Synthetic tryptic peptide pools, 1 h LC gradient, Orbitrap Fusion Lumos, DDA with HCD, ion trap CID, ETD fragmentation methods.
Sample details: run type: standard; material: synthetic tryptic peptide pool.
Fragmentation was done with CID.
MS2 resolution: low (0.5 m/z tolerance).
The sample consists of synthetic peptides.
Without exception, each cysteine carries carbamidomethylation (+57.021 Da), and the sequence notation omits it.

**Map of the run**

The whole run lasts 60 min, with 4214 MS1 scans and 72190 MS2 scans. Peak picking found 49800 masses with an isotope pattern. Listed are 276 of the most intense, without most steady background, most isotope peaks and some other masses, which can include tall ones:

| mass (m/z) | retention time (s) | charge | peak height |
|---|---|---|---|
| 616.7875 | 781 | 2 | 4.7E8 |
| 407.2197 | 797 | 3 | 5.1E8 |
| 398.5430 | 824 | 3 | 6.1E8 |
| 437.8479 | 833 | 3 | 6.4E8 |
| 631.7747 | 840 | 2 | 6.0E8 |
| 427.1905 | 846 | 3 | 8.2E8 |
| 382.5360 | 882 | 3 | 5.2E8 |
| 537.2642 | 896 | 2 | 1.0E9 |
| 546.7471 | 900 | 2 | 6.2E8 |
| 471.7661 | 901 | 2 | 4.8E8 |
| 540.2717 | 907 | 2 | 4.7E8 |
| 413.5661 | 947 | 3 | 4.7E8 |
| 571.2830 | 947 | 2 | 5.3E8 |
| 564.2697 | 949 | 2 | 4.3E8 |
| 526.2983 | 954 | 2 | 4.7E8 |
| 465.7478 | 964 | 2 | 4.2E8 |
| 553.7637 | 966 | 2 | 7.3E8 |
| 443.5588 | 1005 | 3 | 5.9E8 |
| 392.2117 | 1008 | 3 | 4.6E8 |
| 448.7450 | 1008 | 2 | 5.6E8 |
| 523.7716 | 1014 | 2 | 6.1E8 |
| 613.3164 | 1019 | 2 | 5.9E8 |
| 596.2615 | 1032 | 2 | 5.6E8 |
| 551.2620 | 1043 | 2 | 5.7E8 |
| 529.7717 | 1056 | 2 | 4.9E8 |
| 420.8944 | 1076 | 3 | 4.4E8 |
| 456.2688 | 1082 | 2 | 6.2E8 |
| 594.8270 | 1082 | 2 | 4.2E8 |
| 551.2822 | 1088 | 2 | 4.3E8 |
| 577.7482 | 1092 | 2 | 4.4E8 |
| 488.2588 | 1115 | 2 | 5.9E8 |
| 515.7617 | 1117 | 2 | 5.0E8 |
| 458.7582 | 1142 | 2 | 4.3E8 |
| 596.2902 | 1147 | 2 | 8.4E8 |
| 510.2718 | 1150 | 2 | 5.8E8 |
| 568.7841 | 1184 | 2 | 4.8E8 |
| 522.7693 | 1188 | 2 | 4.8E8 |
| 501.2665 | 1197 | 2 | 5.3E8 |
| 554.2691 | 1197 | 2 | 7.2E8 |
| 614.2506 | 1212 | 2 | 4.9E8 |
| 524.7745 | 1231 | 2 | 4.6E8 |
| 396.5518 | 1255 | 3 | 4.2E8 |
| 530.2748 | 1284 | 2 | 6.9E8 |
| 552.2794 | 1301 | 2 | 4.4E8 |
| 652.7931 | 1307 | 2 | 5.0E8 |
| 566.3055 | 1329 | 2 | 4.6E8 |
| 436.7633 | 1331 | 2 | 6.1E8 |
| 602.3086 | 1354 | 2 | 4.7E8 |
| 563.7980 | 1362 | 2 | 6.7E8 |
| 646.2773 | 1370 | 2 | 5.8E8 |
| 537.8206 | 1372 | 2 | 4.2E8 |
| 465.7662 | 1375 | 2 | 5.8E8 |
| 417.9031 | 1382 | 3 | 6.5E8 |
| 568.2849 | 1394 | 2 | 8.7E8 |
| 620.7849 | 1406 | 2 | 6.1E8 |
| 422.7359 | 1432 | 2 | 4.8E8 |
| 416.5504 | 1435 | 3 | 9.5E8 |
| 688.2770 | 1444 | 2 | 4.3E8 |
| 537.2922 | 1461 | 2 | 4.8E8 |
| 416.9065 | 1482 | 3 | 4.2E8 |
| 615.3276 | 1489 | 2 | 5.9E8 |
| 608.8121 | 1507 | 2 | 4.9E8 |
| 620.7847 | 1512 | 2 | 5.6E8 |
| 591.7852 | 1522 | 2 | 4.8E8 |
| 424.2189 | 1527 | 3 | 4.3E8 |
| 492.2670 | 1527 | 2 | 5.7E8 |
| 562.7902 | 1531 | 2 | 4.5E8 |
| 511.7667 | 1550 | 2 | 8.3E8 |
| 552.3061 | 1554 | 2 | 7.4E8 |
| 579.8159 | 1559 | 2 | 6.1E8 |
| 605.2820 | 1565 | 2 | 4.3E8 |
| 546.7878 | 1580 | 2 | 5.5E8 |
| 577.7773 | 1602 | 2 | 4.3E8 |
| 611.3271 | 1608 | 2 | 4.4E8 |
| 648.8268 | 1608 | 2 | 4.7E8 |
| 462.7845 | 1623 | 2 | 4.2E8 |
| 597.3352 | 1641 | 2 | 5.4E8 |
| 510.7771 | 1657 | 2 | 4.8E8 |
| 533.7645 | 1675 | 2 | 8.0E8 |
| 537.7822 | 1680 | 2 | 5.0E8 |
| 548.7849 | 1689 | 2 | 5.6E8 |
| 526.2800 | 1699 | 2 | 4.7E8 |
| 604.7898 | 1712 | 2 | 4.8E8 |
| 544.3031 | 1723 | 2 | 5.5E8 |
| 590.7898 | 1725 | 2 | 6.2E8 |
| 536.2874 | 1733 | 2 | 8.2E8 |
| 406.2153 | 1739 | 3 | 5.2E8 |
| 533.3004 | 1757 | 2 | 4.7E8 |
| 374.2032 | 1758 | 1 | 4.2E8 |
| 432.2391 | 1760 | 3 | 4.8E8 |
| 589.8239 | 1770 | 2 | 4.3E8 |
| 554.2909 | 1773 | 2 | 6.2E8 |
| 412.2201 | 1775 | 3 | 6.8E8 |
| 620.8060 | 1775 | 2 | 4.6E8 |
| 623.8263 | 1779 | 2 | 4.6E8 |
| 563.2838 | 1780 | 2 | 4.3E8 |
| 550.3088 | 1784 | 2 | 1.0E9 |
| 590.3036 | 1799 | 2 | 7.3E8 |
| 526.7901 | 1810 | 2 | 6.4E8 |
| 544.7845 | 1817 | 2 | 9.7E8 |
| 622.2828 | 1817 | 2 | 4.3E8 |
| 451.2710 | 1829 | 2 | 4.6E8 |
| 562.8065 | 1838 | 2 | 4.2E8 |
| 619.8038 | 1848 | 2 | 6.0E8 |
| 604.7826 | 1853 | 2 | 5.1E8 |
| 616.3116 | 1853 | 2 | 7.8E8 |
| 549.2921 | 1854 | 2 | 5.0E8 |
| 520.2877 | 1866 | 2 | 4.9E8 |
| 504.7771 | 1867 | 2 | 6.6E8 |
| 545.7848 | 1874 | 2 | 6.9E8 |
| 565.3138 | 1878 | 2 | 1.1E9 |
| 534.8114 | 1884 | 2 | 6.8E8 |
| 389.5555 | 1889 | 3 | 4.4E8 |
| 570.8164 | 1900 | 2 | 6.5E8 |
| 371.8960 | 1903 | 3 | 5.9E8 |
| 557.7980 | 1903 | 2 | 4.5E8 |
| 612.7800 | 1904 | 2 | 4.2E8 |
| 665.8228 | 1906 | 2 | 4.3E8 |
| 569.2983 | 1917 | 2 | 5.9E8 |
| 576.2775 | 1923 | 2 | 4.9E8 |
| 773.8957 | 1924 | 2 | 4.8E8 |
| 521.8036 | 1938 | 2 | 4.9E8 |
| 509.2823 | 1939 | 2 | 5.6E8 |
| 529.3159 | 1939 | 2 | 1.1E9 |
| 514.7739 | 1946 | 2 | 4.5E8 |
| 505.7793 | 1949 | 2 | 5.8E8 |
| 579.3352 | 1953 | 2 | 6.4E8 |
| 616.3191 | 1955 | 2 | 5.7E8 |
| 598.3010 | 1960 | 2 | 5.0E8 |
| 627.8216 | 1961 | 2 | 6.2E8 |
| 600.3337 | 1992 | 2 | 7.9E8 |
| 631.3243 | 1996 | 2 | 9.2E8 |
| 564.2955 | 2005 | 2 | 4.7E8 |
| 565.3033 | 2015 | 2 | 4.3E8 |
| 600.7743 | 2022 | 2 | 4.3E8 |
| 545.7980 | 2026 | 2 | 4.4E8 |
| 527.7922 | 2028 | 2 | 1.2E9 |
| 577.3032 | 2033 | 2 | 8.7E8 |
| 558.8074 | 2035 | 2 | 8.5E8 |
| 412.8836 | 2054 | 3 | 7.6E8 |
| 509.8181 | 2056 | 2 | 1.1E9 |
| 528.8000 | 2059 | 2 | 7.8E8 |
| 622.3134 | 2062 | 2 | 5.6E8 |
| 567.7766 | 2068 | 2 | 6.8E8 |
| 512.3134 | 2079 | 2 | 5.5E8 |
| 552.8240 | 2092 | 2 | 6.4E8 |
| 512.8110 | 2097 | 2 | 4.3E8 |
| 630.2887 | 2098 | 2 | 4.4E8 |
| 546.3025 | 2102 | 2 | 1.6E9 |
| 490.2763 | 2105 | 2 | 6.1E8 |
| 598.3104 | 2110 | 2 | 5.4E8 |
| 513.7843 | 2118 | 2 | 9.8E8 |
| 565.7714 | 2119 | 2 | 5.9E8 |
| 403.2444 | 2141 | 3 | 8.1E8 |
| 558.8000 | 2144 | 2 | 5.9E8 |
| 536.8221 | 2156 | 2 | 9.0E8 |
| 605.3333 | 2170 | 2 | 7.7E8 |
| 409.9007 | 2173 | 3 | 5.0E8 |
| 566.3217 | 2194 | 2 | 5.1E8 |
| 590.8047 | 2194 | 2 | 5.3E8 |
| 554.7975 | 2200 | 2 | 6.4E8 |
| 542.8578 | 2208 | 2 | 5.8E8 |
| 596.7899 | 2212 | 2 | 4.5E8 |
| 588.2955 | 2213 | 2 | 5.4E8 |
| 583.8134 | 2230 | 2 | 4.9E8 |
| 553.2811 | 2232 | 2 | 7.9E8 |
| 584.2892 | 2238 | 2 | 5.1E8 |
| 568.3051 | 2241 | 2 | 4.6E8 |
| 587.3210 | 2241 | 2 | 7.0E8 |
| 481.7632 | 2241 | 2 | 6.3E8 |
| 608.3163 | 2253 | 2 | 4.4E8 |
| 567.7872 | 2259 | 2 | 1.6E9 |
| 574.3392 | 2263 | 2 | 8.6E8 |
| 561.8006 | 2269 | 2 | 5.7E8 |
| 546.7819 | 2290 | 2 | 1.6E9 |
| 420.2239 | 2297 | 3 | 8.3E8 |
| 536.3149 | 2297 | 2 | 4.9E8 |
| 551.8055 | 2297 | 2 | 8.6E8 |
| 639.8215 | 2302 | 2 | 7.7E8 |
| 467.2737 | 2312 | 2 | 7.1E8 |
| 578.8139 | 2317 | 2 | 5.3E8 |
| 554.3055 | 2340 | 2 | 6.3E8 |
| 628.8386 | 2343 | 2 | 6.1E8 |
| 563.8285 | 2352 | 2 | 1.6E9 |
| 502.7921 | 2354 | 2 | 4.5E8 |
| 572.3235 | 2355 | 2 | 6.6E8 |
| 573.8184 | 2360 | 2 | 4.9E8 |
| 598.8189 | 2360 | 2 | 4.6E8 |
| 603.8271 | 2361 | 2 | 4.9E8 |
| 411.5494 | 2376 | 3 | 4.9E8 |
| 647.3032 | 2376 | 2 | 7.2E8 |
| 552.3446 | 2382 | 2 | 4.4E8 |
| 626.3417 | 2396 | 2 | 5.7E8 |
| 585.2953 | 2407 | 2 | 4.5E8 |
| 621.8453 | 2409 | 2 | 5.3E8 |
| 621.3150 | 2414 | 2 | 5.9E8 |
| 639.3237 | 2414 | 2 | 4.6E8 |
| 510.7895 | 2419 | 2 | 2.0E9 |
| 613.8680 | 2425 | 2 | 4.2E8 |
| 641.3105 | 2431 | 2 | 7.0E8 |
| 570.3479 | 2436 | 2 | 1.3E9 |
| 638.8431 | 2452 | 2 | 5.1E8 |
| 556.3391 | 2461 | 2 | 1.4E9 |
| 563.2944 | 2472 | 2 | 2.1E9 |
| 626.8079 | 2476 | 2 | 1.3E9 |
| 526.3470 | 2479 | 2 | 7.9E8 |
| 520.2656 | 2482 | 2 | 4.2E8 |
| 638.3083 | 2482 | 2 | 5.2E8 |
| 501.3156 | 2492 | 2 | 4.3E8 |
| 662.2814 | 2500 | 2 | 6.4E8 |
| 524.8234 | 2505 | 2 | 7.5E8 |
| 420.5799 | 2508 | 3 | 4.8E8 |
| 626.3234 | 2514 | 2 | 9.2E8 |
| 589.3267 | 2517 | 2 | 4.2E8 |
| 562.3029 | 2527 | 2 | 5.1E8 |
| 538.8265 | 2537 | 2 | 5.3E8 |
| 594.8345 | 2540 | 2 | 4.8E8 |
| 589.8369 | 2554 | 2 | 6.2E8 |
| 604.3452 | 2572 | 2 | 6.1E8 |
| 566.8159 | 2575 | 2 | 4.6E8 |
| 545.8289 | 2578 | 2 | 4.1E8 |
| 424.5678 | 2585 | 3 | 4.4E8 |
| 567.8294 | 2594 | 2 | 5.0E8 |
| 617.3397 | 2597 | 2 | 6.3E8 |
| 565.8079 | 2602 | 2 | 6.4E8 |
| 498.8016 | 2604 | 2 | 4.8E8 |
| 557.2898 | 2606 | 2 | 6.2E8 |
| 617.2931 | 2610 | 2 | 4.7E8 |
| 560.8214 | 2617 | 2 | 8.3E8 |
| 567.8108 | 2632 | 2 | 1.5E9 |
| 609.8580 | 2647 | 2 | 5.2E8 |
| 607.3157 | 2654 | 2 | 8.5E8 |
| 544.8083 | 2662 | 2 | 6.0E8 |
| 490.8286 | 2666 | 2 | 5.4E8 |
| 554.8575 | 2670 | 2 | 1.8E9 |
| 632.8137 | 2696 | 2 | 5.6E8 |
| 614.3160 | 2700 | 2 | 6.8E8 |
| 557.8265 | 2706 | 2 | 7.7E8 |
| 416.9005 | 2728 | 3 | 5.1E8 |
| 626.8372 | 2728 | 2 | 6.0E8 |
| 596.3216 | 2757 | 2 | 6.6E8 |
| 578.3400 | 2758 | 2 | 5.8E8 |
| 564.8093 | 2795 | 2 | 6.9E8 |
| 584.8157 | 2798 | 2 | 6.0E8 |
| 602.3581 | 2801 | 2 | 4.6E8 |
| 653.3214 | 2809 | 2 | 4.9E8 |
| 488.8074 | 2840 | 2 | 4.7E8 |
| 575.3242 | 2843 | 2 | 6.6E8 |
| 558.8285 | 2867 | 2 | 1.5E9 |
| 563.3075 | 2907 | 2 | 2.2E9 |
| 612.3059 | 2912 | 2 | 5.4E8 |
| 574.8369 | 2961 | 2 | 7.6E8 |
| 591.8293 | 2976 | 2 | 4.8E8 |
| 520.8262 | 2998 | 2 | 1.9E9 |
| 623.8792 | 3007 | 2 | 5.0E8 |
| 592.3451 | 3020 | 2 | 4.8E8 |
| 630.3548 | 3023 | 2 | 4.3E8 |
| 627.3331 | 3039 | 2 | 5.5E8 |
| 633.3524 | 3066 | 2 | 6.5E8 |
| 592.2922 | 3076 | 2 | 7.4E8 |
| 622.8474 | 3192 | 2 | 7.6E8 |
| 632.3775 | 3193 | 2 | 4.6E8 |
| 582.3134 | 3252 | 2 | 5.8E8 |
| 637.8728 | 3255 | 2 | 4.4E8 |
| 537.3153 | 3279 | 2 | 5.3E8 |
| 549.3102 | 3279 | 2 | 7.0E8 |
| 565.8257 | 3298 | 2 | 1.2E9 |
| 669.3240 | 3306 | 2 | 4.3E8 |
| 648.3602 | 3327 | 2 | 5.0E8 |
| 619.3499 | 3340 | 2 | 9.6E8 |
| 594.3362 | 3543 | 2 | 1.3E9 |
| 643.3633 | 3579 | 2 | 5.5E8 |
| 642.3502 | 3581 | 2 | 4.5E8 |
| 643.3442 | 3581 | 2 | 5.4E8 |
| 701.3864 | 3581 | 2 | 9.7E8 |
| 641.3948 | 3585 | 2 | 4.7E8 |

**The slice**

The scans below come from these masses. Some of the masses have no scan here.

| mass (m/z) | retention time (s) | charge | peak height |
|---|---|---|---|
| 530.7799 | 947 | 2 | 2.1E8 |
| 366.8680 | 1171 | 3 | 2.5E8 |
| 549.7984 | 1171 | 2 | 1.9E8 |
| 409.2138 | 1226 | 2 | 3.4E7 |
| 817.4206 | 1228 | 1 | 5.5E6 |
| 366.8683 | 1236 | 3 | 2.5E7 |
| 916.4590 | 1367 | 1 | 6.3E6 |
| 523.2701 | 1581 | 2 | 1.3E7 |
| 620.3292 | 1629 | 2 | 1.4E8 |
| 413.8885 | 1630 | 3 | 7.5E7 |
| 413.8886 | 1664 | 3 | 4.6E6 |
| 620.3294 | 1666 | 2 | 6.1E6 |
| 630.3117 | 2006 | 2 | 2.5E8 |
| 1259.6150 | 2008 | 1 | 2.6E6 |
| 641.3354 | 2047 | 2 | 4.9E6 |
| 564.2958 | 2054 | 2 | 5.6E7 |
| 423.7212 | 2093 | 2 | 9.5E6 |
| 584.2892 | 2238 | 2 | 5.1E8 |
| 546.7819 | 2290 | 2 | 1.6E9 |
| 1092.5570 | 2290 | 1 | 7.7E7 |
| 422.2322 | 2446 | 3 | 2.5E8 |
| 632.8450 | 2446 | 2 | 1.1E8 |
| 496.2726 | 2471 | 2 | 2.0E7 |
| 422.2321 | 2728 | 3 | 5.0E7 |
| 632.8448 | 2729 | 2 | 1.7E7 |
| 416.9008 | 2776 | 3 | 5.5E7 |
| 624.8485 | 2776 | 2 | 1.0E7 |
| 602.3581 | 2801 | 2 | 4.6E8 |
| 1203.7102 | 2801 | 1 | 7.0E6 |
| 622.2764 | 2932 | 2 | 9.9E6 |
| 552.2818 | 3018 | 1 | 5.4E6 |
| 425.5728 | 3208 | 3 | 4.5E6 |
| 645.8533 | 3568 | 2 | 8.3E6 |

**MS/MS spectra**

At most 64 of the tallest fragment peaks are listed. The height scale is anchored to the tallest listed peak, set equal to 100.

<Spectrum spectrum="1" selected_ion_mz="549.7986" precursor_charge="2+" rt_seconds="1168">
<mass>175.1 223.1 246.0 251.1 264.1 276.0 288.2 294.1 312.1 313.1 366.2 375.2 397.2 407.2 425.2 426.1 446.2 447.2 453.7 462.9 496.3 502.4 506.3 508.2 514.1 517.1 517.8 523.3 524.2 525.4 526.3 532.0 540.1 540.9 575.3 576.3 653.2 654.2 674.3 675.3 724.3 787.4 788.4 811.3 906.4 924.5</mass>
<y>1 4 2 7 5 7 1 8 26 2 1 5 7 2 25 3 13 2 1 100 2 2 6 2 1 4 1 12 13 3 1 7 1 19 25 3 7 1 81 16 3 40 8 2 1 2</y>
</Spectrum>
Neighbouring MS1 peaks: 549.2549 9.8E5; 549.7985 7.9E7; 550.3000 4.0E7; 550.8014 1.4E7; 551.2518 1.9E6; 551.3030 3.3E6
Assignment: SSHIVEASIR
Confidence: firm
Explained peaks:
462.9 y8²⁺ or b9²⁺
674.3 y6
787.4 y7
312.1 b3
425.2 b4
575.3 y5
540.9 p-H2O²⁺
675.3 y6 M+1
446.2 y4
524.2 b5
788.4 y7 M+1
294.1 b3-H2O
397.2 a4
653.2 b6
375.2 y3
724.3 b7
576.3 y5 M+1
426.1 b4 M+1
525.4 b5 M+1
496.3 a5
447.2 y4 M+1
288.2 y2
654.2 b6 M+1

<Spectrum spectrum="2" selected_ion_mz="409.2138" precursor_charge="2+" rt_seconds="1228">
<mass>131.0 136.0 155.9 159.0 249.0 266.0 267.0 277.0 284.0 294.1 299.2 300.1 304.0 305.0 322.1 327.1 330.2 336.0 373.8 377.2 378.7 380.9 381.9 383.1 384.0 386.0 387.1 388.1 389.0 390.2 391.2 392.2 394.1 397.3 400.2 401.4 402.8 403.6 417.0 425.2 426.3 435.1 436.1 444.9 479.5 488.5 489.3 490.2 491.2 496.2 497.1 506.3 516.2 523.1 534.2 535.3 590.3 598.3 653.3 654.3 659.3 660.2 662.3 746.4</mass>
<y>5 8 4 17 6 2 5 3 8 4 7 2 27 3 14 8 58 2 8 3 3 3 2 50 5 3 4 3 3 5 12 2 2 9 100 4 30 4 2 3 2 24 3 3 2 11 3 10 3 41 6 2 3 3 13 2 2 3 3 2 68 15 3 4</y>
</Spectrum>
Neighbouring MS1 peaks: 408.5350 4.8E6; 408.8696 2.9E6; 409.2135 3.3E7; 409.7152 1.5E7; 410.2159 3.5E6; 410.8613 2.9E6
Assignment: ASYLVQH
Confidence: firm
Explained peaks:
400.2 p-H2O²⁺
659.3 y5
330.2 y5²⁺
383.1 y3
496.2 y4
304.0 b3-H2O
435.1 b4
159.0 b2
660.2 y5 M+1
322.1 b3
534.2 b5
284.0 y2
136.0 Y immonium
373.8 y6²⁺
497.1 y4 M+1
131.0 a2
384.0 y3 M+1
155.9 y1
294.1 a3
436.1 b4 M+1
662.3 b6
516.2 b5-H2O
535.3 b5 M+1

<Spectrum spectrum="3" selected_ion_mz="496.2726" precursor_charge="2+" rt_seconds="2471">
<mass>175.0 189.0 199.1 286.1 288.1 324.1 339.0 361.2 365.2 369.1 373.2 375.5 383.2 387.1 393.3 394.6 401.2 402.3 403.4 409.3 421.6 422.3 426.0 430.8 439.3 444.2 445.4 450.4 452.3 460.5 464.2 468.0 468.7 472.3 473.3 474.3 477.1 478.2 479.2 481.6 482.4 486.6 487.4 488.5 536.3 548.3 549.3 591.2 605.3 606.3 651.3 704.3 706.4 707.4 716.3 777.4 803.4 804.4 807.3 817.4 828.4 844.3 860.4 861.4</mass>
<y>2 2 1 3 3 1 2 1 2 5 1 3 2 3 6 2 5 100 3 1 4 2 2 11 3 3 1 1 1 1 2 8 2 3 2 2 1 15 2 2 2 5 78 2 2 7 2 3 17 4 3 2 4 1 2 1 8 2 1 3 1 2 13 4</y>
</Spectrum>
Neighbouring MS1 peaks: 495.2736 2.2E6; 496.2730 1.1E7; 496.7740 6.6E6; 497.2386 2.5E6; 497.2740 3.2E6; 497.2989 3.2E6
Assignment: MGPTGFLLR
Confidence: firm
Explained peaks:
402.3 y7²⁺
487.4 p-H2O²⁺
605.3 y5
860.4 y8
430.8 y8²⁺
803.4 y7
548.3 y4
369.1 b4-H2O
401.2 y3
861.4 y8 M+1
606.3 y5 M+1
706.4 y6
288.1 y2
387.1 b4
444.2 b5
817.4 b8
286.1 b3
591.2 b6
704.3 b7
175.0 y1
804.4 y7 M+1
383.2 y3-H2O
549.3 y4 M+1
707.4 y6 M+1
445.4 b5 M+1

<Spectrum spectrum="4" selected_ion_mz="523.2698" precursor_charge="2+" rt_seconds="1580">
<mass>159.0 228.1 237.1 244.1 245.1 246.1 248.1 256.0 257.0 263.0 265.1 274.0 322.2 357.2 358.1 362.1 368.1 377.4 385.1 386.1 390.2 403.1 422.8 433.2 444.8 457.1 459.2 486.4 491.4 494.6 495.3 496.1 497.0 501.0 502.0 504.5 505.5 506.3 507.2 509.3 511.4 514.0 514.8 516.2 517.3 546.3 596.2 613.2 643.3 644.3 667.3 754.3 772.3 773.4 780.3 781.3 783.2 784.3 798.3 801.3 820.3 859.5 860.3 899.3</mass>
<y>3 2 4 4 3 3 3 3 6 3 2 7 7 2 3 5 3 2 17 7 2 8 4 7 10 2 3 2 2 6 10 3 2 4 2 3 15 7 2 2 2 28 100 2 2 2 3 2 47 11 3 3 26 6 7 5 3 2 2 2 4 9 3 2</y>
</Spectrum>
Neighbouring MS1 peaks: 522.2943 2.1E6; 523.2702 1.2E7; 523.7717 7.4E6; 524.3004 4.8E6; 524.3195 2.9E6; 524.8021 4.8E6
Assignment: WSEPLANTK
Confidence: firm
Explained peaks:
643.3 y6
514.0 p-H2O²⁺
772.3 y7
385.1 b3-H2O
644.3 y6 M+1
859.5 y8
403.1 b3
322.2 y6²⁺
274.0 b2
780.3 b7-H2O
433.2 y4
773.4 y7 M+1
362.1 y3
754.3 y7-H2O
248.1 y2
256.0 b2-H2O
860.3 y8 M+1
546.3 y5
798.3 b7
899.3 b8
613.2 b5

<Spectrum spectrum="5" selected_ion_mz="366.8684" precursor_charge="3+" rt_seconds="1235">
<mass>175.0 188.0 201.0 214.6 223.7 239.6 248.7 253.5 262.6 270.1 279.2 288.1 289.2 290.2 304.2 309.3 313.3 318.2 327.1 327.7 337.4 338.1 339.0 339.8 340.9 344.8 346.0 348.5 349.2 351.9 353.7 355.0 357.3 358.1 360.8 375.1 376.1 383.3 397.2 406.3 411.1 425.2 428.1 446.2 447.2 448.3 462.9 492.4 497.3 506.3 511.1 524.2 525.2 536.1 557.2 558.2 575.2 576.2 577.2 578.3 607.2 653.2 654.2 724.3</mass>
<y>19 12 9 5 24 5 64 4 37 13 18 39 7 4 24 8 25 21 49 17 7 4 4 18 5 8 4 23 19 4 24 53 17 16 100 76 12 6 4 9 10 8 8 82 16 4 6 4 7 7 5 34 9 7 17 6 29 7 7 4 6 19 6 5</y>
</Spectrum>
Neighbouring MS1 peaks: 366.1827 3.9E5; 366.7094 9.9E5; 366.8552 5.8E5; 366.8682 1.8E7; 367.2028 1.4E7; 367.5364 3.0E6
The same neutral mass as scan 1, in a different charge state. Shared peaks include scan 1's b4, b5, b6, b7, y2, y3, y4 and y5.
Assignment: SSHIVEASIR
Confidence: firm
Explained peaks:
360.8 p-H2O³⁺
446.2 y4
375.1 y3
327.1 b6²⁺
288.1 y2
262.6 b5²⁺
524.2 b5
575.2 y5
223.7 y4²⁺
353.7 b7-H2O²⁺
318.2 b6-H2O²⁺
175.0 y1 or b2
653.2 b6
279.2 y5-H2O²⁺
557.2 y5-H2O
447.2 y4 M+1
270.1 y2-H2O
376.1 y3 M+1
188.0 y3²⁺
406.3 b8²⁺
525.2 b5 M+1
425.2 b4
576.2 y5 M+1
654.2 b6 M+1
724.3 b7

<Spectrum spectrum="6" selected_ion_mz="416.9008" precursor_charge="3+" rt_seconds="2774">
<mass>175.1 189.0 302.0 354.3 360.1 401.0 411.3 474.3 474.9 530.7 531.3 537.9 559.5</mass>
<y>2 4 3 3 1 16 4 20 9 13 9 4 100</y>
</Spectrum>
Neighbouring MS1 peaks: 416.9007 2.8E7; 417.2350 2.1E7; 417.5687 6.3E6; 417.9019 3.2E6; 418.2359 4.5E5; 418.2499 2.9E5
Assignment: MGIFQLLRDR
Confidence: firm
Explained peaks:
559.5 y9²⁺
474.3 y7²⁺
401.0 y6²⁺
530.7 y8²⁺
537.9 b9²⁺
189.0 b2
302.0 b3
354.3 y8³⁺
175.1 y1

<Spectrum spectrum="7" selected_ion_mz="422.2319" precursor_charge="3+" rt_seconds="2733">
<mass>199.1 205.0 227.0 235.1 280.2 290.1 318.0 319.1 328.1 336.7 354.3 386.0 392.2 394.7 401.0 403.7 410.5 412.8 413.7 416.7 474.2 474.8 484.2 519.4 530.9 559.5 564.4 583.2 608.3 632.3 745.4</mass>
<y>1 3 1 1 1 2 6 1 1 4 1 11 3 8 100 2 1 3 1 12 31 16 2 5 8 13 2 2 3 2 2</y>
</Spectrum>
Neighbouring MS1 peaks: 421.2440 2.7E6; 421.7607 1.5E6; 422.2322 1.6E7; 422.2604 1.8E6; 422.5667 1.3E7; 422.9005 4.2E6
Against scan 6, the neutral mass is about 15.99 Da heavier. Shared peaks include scan 6's y6²⁺, y7²⁺ and y8²⁺. Shifted by that mass: scan 6's b2 to 205.0, b3 to 318.0.
Assignment: M[+15.9949]GIFQLLRDR
Confidence: firm
Explained peaks:
401.0 y6²⁺
474.2 y7²⁺
559.5 y9²⁺ or y4
530.9 y8²⁺
318.0 b3
336.7 y5²⁺
205.0 b2

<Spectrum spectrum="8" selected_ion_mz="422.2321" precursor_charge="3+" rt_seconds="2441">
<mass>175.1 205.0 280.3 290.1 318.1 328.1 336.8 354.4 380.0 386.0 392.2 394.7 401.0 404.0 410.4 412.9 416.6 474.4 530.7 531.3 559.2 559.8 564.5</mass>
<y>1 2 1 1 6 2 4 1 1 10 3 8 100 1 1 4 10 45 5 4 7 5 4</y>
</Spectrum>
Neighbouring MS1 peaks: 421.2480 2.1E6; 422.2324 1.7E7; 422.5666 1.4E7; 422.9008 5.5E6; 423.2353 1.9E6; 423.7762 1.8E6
Same precursor as scan 7, but 5 min earlier. Recurring here: scan 7's b3, y5²⁺, y6²⁺, y7²⁺ and y8²⁺.
Assignment: M[+15.9949]GIFQLLRDR
Confidence: firm
Explained peaks:
401.0 y6²⁺
474.4 y7²⁺
416.6 p-H2O³⁺
318.1 b3
559.8 y9²⁺
530.7 y8²⁺
336.8 y5²⁺

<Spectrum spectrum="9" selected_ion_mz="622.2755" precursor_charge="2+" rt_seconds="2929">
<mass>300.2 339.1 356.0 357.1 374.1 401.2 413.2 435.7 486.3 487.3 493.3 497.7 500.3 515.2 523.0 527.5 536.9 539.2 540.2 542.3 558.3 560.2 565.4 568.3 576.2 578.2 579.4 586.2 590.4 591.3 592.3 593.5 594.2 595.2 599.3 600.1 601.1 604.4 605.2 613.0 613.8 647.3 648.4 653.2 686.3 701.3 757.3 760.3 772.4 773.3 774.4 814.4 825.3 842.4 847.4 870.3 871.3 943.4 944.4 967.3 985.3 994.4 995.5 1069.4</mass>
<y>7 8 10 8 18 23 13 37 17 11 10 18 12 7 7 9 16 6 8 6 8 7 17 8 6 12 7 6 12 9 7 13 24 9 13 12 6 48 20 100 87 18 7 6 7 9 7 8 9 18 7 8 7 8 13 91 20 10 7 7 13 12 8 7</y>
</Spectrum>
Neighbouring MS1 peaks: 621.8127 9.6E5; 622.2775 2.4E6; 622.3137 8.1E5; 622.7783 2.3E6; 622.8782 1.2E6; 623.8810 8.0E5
Assignment: NGSDPSSWTHR
Confidence: firm
Explained peaks:
613.0 p-H2O²⁺
870.3 y7
435.7 y7²⁺
871.3 y7 M+1
374.1 b4
773.3 y6
565.4 y10²⁺
536.9 y9²⁺
413.2 y3
599.3 y4
985.3 y8
493.3 y8²⁺
356.0 b4-H2O
558.3 b6
540.2 b6-H2O
967.3 y8-H2O
686.3 y5
1069.4 b10
774.4 y6 M+1

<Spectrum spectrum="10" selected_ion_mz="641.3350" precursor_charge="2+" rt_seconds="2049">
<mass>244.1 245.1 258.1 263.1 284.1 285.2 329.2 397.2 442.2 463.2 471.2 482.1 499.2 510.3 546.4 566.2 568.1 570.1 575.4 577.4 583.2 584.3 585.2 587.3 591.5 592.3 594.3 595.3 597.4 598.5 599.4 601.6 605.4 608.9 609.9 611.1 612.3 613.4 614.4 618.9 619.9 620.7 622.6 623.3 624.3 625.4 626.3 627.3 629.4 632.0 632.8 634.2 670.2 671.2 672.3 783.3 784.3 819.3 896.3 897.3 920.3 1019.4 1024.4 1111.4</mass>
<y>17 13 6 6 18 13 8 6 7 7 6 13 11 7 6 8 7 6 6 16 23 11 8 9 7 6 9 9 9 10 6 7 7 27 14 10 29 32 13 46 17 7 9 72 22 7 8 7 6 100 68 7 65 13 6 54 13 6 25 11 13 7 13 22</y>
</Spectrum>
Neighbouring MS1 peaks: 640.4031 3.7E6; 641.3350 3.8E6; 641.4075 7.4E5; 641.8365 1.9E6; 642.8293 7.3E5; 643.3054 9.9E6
Assignment: [+42.0106]-KSQLLSTCFR
Confidence: good
Explained peaks:
632.0 p-H2O²⁺
670.2 y5
783.3 y6
612.3 b5
896.3 y7
583.2 y4
1111.4 y9
482.1 y3
671.2 y5 M+1
784.3 y6 M+1
1024.4 y8
499.2 b4
897.3 y7 M+1
584.3 y4 M+1
595.3 b5-NH3
594.3 b5-H2O
566.2 y4-NH3
471.2 a4
258.1 b2

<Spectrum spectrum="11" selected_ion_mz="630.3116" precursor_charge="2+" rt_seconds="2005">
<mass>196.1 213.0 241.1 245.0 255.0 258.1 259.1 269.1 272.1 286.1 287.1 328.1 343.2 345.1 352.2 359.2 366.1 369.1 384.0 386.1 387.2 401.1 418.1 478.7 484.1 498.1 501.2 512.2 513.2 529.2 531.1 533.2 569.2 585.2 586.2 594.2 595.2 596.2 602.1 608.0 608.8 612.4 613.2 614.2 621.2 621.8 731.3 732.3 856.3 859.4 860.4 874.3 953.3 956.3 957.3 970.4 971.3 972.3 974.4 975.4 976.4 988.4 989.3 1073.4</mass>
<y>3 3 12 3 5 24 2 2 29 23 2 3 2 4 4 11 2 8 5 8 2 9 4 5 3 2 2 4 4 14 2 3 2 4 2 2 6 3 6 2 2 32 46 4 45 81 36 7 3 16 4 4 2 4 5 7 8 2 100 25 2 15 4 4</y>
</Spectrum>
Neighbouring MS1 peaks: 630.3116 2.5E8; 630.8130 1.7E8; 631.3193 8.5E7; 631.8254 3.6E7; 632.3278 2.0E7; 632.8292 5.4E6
Assignment: WVDQTPFNPR
Confidence: firm
Explained peaks:
974.4 y8
613.2 b5-NH3 or y5-NH3
621.2 p-H2O²⁺
731.3 y6
272.1 y2
975.4 y8 M+1
258.1 a2
286.1 b2
859.4 y7
988.4 b8
529.2 b4
401.1 b3
971.3 b8-NH3
386.1 y3
369.1 y3-NH3
970.4 b8-H2O
732.3 y6 M+1
255.0 y2-NH3
957.3 y8-NH3
956.3 y8-H2O
512.2 b4-NH3
860.4 y7 M+1
989.3 b8 M+1
874.3 b7
1073.4 y9
533.2 y4
856.3 b7-H2O
972.3 b8-NH3 M+1
501.2 a4
387.2 y3 M+1

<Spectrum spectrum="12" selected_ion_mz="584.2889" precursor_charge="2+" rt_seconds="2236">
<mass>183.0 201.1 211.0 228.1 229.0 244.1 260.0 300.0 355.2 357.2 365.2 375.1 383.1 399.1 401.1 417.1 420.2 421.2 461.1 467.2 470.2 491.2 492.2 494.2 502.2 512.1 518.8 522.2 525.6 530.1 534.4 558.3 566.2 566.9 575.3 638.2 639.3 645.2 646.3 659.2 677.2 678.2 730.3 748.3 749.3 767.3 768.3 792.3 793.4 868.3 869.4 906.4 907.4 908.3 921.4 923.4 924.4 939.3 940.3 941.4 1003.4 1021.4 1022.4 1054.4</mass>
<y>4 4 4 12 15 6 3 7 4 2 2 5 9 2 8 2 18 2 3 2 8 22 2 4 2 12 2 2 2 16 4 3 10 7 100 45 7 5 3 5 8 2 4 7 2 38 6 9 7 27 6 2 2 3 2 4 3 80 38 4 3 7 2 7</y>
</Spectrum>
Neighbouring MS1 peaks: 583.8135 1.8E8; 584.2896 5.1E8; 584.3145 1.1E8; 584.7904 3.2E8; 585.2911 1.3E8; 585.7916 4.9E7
Assignment: LDATEFACLK
Confidence: firm
Explained peaks:
575.3 p-H2O²⁺
939.3 y8
638.2 y5
767.3 y6
940.3 y8 M+1
868.3 y7
491.2 y4
420.2 y3
530.1 b5
229.0 b2
512.1 b5-H2O
383.1 b4-H2O
401.1 b4
470.2 y8²⁺
677.2 b6
300.0 b3
1021.4 b9
1054.4 y9
748.3 b7
639.3 y5 M+1
768.3 y6 M+1
869.4 y7 M+1
659.2 b6-H2O
730.3 b7-H2O
211.0 b2-H2O
201.1 a2
908.3 b8
1003.4 b9-H2O
260.0 y2
492.2 y4 M+1
1022.4 b9 M+1
421.2 y3 M+1
678.2 b6 M+1

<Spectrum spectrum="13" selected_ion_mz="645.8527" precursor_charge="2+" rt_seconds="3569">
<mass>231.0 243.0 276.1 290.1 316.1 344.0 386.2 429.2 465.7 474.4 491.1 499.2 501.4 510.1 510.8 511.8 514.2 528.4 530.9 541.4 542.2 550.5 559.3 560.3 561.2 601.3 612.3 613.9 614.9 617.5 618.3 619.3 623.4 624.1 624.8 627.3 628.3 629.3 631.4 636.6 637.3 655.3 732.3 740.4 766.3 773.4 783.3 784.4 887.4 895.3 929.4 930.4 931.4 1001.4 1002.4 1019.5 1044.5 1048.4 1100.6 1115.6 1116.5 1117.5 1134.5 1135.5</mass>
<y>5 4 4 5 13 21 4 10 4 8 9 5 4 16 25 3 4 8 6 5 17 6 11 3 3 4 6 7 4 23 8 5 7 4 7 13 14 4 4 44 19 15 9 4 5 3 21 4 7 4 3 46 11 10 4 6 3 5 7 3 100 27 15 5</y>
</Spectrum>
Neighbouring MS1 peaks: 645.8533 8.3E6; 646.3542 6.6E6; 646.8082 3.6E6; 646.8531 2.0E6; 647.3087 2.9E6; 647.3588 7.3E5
Assignment: [+42.0106]-MGIFQLLRDR
Confidence: firm
Explained peaks:
1116.5 b9
930.4 y7-NH3
636.6 p-H2O²⁺
783.3 y6-NH3
344.0 b3
542.2 y4-NH3
655.3 y5-NH3
316.1 a3
559.3 y4 or y9²⁺
931.4 y7-NH3 M+1
1001.4 b8
429.2 y3-NH3
732.3 b6
491.1 b4
1100.6 y9-NH3
290.1 y2
231.0 b2
601.3 b5-H2O
1002.4 b8 M+1
784.4 y6-NH3 M+1
929.4 y7-H2O

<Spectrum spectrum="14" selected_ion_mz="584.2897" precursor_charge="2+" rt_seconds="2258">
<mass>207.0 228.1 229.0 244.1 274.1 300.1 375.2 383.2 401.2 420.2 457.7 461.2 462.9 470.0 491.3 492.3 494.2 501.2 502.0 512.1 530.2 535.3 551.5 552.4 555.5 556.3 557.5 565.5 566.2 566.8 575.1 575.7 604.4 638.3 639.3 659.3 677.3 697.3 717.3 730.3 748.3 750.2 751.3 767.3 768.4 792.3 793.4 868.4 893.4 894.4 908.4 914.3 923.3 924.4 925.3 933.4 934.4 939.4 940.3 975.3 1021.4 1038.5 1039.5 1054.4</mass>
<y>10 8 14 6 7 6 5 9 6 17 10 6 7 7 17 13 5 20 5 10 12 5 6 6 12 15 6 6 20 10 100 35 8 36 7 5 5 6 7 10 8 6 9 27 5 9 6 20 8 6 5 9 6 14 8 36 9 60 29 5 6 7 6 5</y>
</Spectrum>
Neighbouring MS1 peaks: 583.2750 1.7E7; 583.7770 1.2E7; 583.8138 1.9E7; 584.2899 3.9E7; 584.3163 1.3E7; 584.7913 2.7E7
Same precursor as scan 12 and at about the same time. Shared peaks include that scan's b9, y3, y4, y5, y6, y7, y8 and y9.
Assignment: LDATEFACLK
Confidence: firm
Explained peaks:
575.1 p-H2O²⁺
939.4 y8
638.3 y5
940.3 y8 M+1
767.3 y6
868.4 y7
491.3 y4
420.2 y3
229.0 b2
530.2 b5
730.3 b7-H2O
383.2 b4-H2O
748.3 b7
639.3 y5 M+1
1021.4 b9
750.2 y6-NH3
300.1 b3
401.2 b4
677.3 b6
768.4 y6 M+1
908.4 b8
659.3 b6-H2O
1054.4 y9

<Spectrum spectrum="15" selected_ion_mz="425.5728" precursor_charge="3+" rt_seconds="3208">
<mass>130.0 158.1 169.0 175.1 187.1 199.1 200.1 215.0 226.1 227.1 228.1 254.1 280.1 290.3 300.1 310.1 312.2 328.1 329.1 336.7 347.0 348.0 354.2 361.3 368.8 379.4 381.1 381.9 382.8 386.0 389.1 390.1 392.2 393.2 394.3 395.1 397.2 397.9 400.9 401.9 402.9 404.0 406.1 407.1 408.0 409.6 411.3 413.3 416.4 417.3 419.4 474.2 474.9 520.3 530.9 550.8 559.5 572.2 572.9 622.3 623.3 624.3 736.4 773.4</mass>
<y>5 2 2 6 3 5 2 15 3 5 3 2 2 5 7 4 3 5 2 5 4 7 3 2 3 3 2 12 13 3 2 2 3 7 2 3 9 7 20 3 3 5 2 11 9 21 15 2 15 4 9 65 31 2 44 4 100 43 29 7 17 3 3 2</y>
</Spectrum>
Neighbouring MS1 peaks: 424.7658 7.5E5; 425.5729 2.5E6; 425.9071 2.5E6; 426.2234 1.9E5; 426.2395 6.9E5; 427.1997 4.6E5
Assignment: [+26.0157]-MGIFQLLRDR
Confidence: tentative
Explained peaks:
559.5 y9²⁺ or y4
474.2 y7²⁺
530.9 y8²⁺
400.9 y6²⁺
215.0 b2
300.1 a3
175.1 y1
130.0 a1
328.1 b3
336.7 y5²⁺
310.1 b3-H2O
187.1 a2

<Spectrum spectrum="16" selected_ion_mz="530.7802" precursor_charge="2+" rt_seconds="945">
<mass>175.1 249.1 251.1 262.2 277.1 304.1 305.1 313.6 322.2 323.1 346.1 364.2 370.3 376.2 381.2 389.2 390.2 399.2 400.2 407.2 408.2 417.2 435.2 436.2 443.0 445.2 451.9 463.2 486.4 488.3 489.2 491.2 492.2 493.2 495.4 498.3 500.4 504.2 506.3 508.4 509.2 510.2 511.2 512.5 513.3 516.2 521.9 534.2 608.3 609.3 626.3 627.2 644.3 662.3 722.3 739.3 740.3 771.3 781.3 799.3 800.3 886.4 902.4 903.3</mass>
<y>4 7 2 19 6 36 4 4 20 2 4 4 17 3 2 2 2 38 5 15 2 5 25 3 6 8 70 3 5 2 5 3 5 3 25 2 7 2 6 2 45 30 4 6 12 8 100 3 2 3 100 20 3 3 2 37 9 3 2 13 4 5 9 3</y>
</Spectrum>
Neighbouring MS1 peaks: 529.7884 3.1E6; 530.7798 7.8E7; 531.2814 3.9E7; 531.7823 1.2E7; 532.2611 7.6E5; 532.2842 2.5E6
Against scan 2, the neutral mass is about 243.13 Da heavier. Recurring here: that scan's b3, b4, b5 and b6. Shifted by that mass, divided by the ion's charge: scan 2's y1 to 399.2 (y3 here), y3 to 626.3 (y5 here), y4 to 739.3 (y6 here), y5 to 902.4 (y7 here), y5²⁺ to 451.9 (y7²⁺ here).
Assignment: ASYLVQHSR
Confidence: firm
Explained peaks:
521.9 p-H2O²⁺
626.3 y5
451.9 y7²⁺
399.2 y3
739.3 y6
304.1 b3-H2O
495.4 y8²⁺
435.2 b4
627.2 y5 M+1
322.2 b3
262.2 y2
370.3 y6²⁺
407.2 a4
799.3 b7
902.4 y7
740.3 y6 M+1
516.2 b5-H2O
400.2 y3 M+1
417.2 b4-H2O
886.4 b8
175.1 y1
800.3 b7 M+1
313.6 y5²⁺
609.3 y5-NH3
662.3 b6
436.2 b4 M+1
771.3 a7
903.3 y7 M+1
644.3 b6-H2O
534.2 b5
381.2 y3-H2O
608.3 y5-H2O
781.3 b7-H2O

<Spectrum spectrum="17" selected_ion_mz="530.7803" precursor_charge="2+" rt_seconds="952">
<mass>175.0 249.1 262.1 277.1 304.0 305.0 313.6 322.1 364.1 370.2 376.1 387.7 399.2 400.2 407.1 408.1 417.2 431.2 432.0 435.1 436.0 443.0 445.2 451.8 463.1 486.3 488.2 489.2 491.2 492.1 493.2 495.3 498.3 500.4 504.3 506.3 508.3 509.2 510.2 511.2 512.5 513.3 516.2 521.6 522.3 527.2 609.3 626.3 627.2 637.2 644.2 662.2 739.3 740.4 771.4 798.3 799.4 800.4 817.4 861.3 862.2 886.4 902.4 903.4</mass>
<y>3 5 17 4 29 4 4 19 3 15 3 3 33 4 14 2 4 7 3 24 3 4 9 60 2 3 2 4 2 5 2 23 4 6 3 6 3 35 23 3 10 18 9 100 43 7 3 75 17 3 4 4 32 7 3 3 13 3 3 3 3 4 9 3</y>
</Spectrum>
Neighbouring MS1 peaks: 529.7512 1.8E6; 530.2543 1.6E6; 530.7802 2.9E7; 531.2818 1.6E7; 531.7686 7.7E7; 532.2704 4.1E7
Same precursor as scan 16 and at about the same time. The peaks in common include scan 16's y3, y5, y5²⁺, y6, y6²⁺, y7, y7²⁺ and y8²⁺.
Assignment: ASYLVQHSR
Confidence: firm
Explained peaks:
521.6 p-H2O²⁺
626.3 y5
451.8 y7²⁺
399.2 y3
739.3 y6
304.0 b3-H2O
435.1 b4
495.3 y8²⁺
322.1 b3
262.1 y2
627.2 y5 M+1
370.2 y6²⁺
407.1 a4
799.4 b7
902.4 y7
516.2 b5-H2O
740.4 y6 M+1
527.2 y4
506.3 a5
886.4 b8
400.2 y3 M+1
417.2 b4-H2O
313.6 y5²⁺
644.2 b6-H2O
662.2 b6
175.0 y1
903.4 y7 M+1
800.4 b7 M+1
771.4 a7
436.0 b4 M+1
609.3 y5-NH3

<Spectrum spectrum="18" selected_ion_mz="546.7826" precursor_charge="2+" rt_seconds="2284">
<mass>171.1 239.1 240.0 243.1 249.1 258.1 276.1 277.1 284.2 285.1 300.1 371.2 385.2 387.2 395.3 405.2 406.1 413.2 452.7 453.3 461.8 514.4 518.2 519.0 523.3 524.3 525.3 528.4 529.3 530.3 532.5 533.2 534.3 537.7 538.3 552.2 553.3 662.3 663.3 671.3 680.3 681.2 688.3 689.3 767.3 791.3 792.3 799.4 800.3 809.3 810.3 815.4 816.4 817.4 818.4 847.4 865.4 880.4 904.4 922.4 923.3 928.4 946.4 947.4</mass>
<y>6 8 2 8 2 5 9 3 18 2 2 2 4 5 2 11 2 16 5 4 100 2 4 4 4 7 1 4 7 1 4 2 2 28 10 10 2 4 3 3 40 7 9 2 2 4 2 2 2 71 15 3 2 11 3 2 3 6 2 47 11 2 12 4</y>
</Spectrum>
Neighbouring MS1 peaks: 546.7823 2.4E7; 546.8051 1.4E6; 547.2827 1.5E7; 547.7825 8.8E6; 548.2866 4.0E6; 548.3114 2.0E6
Assignment: GLLEQFEEK
Confidence: firm
Explained peaks:
461.8 y7²⁺
809.3 y6
922.4 y7
680.3 y5
537.7 p-H2O²⁺
284.2 b3
413.2 b4
810.3 y6 M+1
946.4 b8
405.2 y3
923.3 y7 M+1
817.4 b7
552.2 y4
276.1 y2
688.3 b6
681.2 y5 M+1
524.3 b5-NH3
171.1 b2
258.1 y2-H2O
387.2 y3-H2O
385.2 a4
662.3 y5-H2O
947.4 b8 M+1
523.3 b5-H2O
518.2 y8²⁺
791.3 y6-H2O
818.4 b7 M+1
671.3 b6-NH3
553.3 y4 M+1
395.3 b4-H2O
689.3 b6 M+1
800.3 b7-NH3
799.4 b7-H2O
534.3 y4-H2O
406.1 y3 M+1
928.4 b8-H2O
525.3 b5-NH3 M+1

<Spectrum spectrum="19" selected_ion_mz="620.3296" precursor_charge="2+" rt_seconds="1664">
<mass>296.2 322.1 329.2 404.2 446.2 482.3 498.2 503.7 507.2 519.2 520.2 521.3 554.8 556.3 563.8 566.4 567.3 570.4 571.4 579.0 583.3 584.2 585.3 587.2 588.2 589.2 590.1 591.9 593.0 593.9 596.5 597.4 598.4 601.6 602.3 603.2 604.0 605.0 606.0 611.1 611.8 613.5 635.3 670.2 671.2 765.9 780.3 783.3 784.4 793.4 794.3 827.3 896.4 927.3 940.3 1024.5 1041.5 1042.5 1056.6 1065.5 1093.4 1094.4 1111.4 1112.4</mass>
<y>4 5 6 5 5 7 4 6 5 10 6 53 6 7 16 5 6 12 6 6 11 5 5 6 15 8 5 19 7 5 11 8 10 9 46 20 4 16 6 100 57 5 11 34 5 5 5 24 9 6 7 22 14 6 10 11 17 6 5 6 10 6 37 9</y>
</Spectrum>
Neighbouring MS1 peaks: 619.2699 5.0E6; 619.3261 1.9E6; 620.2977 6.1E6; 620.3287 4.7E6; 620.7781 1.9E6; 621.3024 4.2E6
Against scan 10, this peptide measures about 42.01 Da lighter. Shared peaks include scan 10's y3, y4, y5, y6, y7, y8 and y9. Moved by the same mass: scan 10's b5 to 570.4.
Assignment: KSQLLSTCFR
Confidence: firm
Explained peaks:
611.1 p-H2O²⁺
1111.4 y9
670.2 y5
783.3 y6
896.4 y7
570.4 b5
583.3 y4
1024.5 y8
1093.4 y9-H2O
1112.4 y9 M+1
784.4 y6 M+1
556.3 y9²⁺
482.3 y3
1065.5 b9
571.4 b5 M+1
584.2 y4 M+1
322.1 y2
671.2 y5 M+1

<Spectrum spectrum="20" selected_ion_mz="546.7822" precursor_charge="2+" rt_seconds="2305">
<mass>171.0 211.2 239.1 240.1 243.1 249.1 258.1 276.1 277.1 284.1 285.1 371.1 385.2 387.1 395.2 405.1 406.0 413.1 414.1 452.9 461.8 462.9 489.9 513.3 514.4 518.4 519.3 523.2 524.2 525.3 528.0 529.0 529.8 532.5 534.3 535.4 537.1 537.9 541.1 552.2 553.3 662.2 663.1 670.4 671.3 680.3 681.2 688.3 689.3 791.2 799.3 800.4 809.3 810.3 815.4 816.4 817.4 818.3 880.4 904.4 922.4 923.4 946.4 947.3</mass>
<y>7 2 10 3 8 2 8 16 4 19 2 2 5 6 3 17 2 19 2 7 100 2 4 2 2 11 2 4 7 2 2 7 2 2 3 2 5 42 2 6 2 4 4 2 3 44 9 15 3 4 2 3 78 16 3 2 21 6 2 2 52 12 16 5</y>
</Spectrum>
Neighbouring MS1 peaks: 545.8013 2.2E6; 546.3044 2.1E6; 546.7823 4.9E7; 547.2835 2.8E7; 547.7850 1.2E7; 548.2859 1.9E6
Same precursor as scan 18 and at about the same time. The peaks in common include that scan's b8, y2, y4, y5, y6, y7, y7²⁺ and y8²⁺.
Assignment: GLLEQFEEK
Confidence: firm
Explained peaks:
461.8 y7²⁺
809.3 y6
922.4 y7
680.3 y5
537.9 p-H2O²⁺
817.4 b7
413.1 b4
284.1 b3
405.1 y3 or y6²⁺
276.1 y2
946.4 b8
810.3 y6 M+1
688.3 b6
923.4 y7 M+1
518.4 y8²⁺
681.2 y5 M+1
258.1 y2-H2O
524.2 b5-NH3
171.0 b2
552.2 y4
387.1 y3-H2O
818.3 b7 M+1
385.2 a4
947.3 b8 M+1
791.2 y6-H2O
662.2 y5-H2O
523.2 b5-H2O
671.3 b6-NH3
800.4 b7-NH3
395.2 b4-H2O
689.3 b6 M+1
670.4 b6-H2O
799.3 b7-H2O
553.3 y4 M+1
414.1 b4 M+1
525.3 b5-NH3 M+1

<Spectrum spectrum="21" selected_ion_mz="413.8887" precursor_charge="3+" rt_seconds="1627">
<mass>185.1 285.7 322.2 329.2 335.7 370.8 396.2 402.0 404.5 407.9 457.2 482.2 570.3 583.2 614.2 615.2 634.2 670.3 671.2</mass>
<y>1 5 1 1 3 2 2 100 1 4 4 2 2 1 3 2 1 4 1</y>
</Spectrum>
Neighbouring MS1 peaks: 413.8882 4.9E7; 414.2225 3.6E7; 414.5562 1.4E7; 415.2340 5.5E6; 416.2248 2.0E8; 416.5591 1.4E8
The same neutral mass as scan 19, in a different charge state. Shared peaks include scan 19's b5, y3 and y5.
Assignment: KSQLLSTCFR
Confidence: firm
Explained peaks:
285.7 b5²⁺
670.3 y5
457.2 b4
407.9 p-H2O³⁺
335.7 y5²⁺
482.2 y3
570.3 b5
671.2 y5 M+1

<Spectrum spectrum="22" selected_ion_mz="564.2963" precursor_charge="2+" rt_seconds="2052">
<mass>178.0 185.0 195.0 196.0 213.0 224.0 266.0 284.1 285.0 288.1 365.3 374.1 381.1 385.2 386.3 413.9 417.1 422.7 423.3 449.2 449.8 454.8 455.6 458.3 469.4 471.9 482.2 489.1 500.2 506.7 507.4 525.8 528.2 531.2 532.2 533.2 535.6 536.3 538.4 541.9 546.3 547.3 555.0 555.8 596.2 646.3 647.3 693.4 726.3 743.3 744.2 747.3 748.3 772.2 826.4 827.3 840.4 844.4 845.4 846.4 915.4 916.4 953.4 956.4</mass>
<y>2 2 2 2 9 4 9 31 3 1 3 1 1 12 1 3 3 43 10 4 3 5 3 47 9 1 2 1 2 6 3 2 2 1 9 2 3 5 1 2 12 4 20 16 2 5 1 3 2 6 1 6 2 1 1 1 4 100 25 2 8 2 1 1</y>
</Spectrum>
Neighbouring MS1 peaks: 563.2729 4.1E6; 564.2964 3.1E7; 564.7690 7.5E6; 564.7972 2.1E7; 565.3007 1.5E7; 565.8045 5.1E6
Assignment: DPAPTNFPLR
Confidence: firm
Explained peaks:
844.4 y7
458.3 y8²⁺
422.7 y7²⁺
284.1 b3
845.4 y7 M+1
555.0 p-H2O²⁺
385.2 y3
532.2 y4
213.0 b2
266.0 b3-H2O
915.4 y8
743.3 b7
506.7 y9²⁺
747.3 y6
646.3 y5
840.4 b8
449.2 y8-H2O²⁺
596.2 b6
533.2 y4 M+1
916.4 y8 M+1
748.3 y6 M+1
386.3 y3 M+1
647.3 y5 M+1
744.2 b7 M+1

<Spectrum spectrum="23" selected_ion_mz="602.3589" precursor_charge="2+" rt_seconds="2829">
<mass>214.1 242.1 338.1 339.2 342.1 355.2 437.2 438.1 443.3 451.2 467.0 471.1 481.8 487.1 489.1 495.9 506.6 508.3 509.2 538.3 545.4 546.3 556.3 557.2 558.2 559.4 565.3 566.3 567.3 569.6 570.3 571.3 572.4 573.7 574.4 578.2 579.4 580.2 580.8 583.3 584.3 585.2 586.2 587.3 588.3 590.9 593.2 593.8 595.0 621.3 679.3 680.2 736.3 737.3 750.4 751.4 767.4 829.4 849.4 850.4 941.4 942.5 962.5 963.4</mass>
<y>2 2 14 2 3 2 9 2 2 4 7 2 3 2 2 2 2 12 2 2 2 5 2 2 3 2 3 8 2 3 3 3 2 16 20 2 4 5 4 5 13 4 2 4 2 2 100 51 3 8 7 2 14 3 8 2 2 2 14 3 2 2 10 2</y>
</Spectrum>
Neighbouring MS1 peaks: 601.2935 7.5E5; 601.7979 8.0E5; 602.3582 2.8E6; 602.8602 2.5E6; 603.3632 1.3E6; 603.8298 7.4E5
Assignment: QIILDLAVYR
Confidence: firm
Explained peaks:
593.2 p-H2O²⁺
849.4 y7
338.1 y2 or b3-NH3
736.3 y6
508.3 y4
962.5 y8
437.2 y3
750.4 b7-NH3
566.3 b5-NH3
621.3 y5
679.3 b6-NH3
583.3 b5
451.2 b4-NH3
481.8 y8²⁺
850.4 y7 M+1
565.3 b5-H2O
737.3 y6 M+1
242.1 b2
963.4 y8 M+1
355.2 b3
438.1 y3 M+1
509.2 y4 M+1
567.3 b5-NH3 M+1
751.4 b7-NH3 M+1
767.4 b7
680.2 b6-NH3 M+1

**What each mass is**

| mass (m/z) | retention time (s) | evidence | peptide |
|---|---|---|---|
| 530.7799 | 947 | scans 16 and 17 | ASYLVQHSR |
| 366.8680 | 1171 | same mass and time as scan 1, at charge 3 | SSHIVEASIR |
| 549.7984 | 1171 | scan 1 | SSHIVEASIR |
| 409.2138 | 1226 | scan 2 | ASYLVQH |
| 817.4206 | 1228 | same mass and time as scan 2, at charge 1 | ASYLVQH |
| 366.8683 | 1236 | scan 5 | SSHIVEASIR |
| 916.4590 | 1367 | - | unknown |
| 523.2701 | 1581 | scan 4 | WSEPLANTK |
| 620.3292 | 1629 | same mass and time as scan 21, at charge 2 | KSQLLSTCFR |
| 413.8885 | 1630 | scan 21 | KSQLLSTCFR |
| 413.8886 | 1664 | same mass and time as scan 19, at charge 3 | KSQLLSTCFR |
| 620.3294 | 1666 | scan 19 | KSQLLSTCFR |
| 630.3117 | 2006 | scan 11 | WVDQTPFNPR |
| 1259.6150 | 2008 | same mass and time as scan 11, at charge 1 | WVDQTPFNPR |
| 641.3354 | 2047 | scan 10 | [+42.0106]-KSQLLSTCFR |
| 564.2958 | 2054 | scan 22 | DPAPTNFPLR |
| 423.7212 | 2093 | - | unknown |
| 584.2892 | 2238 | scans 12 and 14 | LDATEFACLK |
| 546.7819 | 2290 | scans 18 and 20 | GLLEQFEEK |
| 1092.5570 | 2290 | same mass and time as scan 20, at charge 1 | GLLEQFEEK |
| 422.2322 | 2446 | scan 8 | M[+15.9949]GIFQLLRDR |
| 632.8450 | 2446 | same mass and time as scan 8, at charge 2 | M[+15.9949]GIFQLLRDR |
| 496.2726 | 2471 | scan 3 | MGPTGFLLR |
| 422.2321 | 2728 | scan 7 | M[+15.9949]GIFQLLRDR |
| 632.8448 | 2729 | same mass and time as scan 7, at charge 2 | M[+15.9949]GIFQLLRDR |
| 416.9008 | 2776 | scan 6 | MGIFQLLRDR |
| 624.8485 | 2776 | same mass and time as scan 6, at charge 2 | MGIFQLLRDR |
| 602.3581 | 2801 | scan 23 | QIILDLAVYR |
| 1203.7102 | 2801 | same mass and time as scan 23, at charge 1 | QIILDLAVYR |
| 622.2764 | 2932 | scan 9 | NGSDPSSWTHR |
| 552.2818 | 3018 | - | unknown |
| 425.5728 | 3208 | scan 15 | [+26.0157]-MGIFQLLRDR (only a guess) |
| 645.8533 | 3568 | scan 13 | [+42.0106]-MGIFQLLRDR |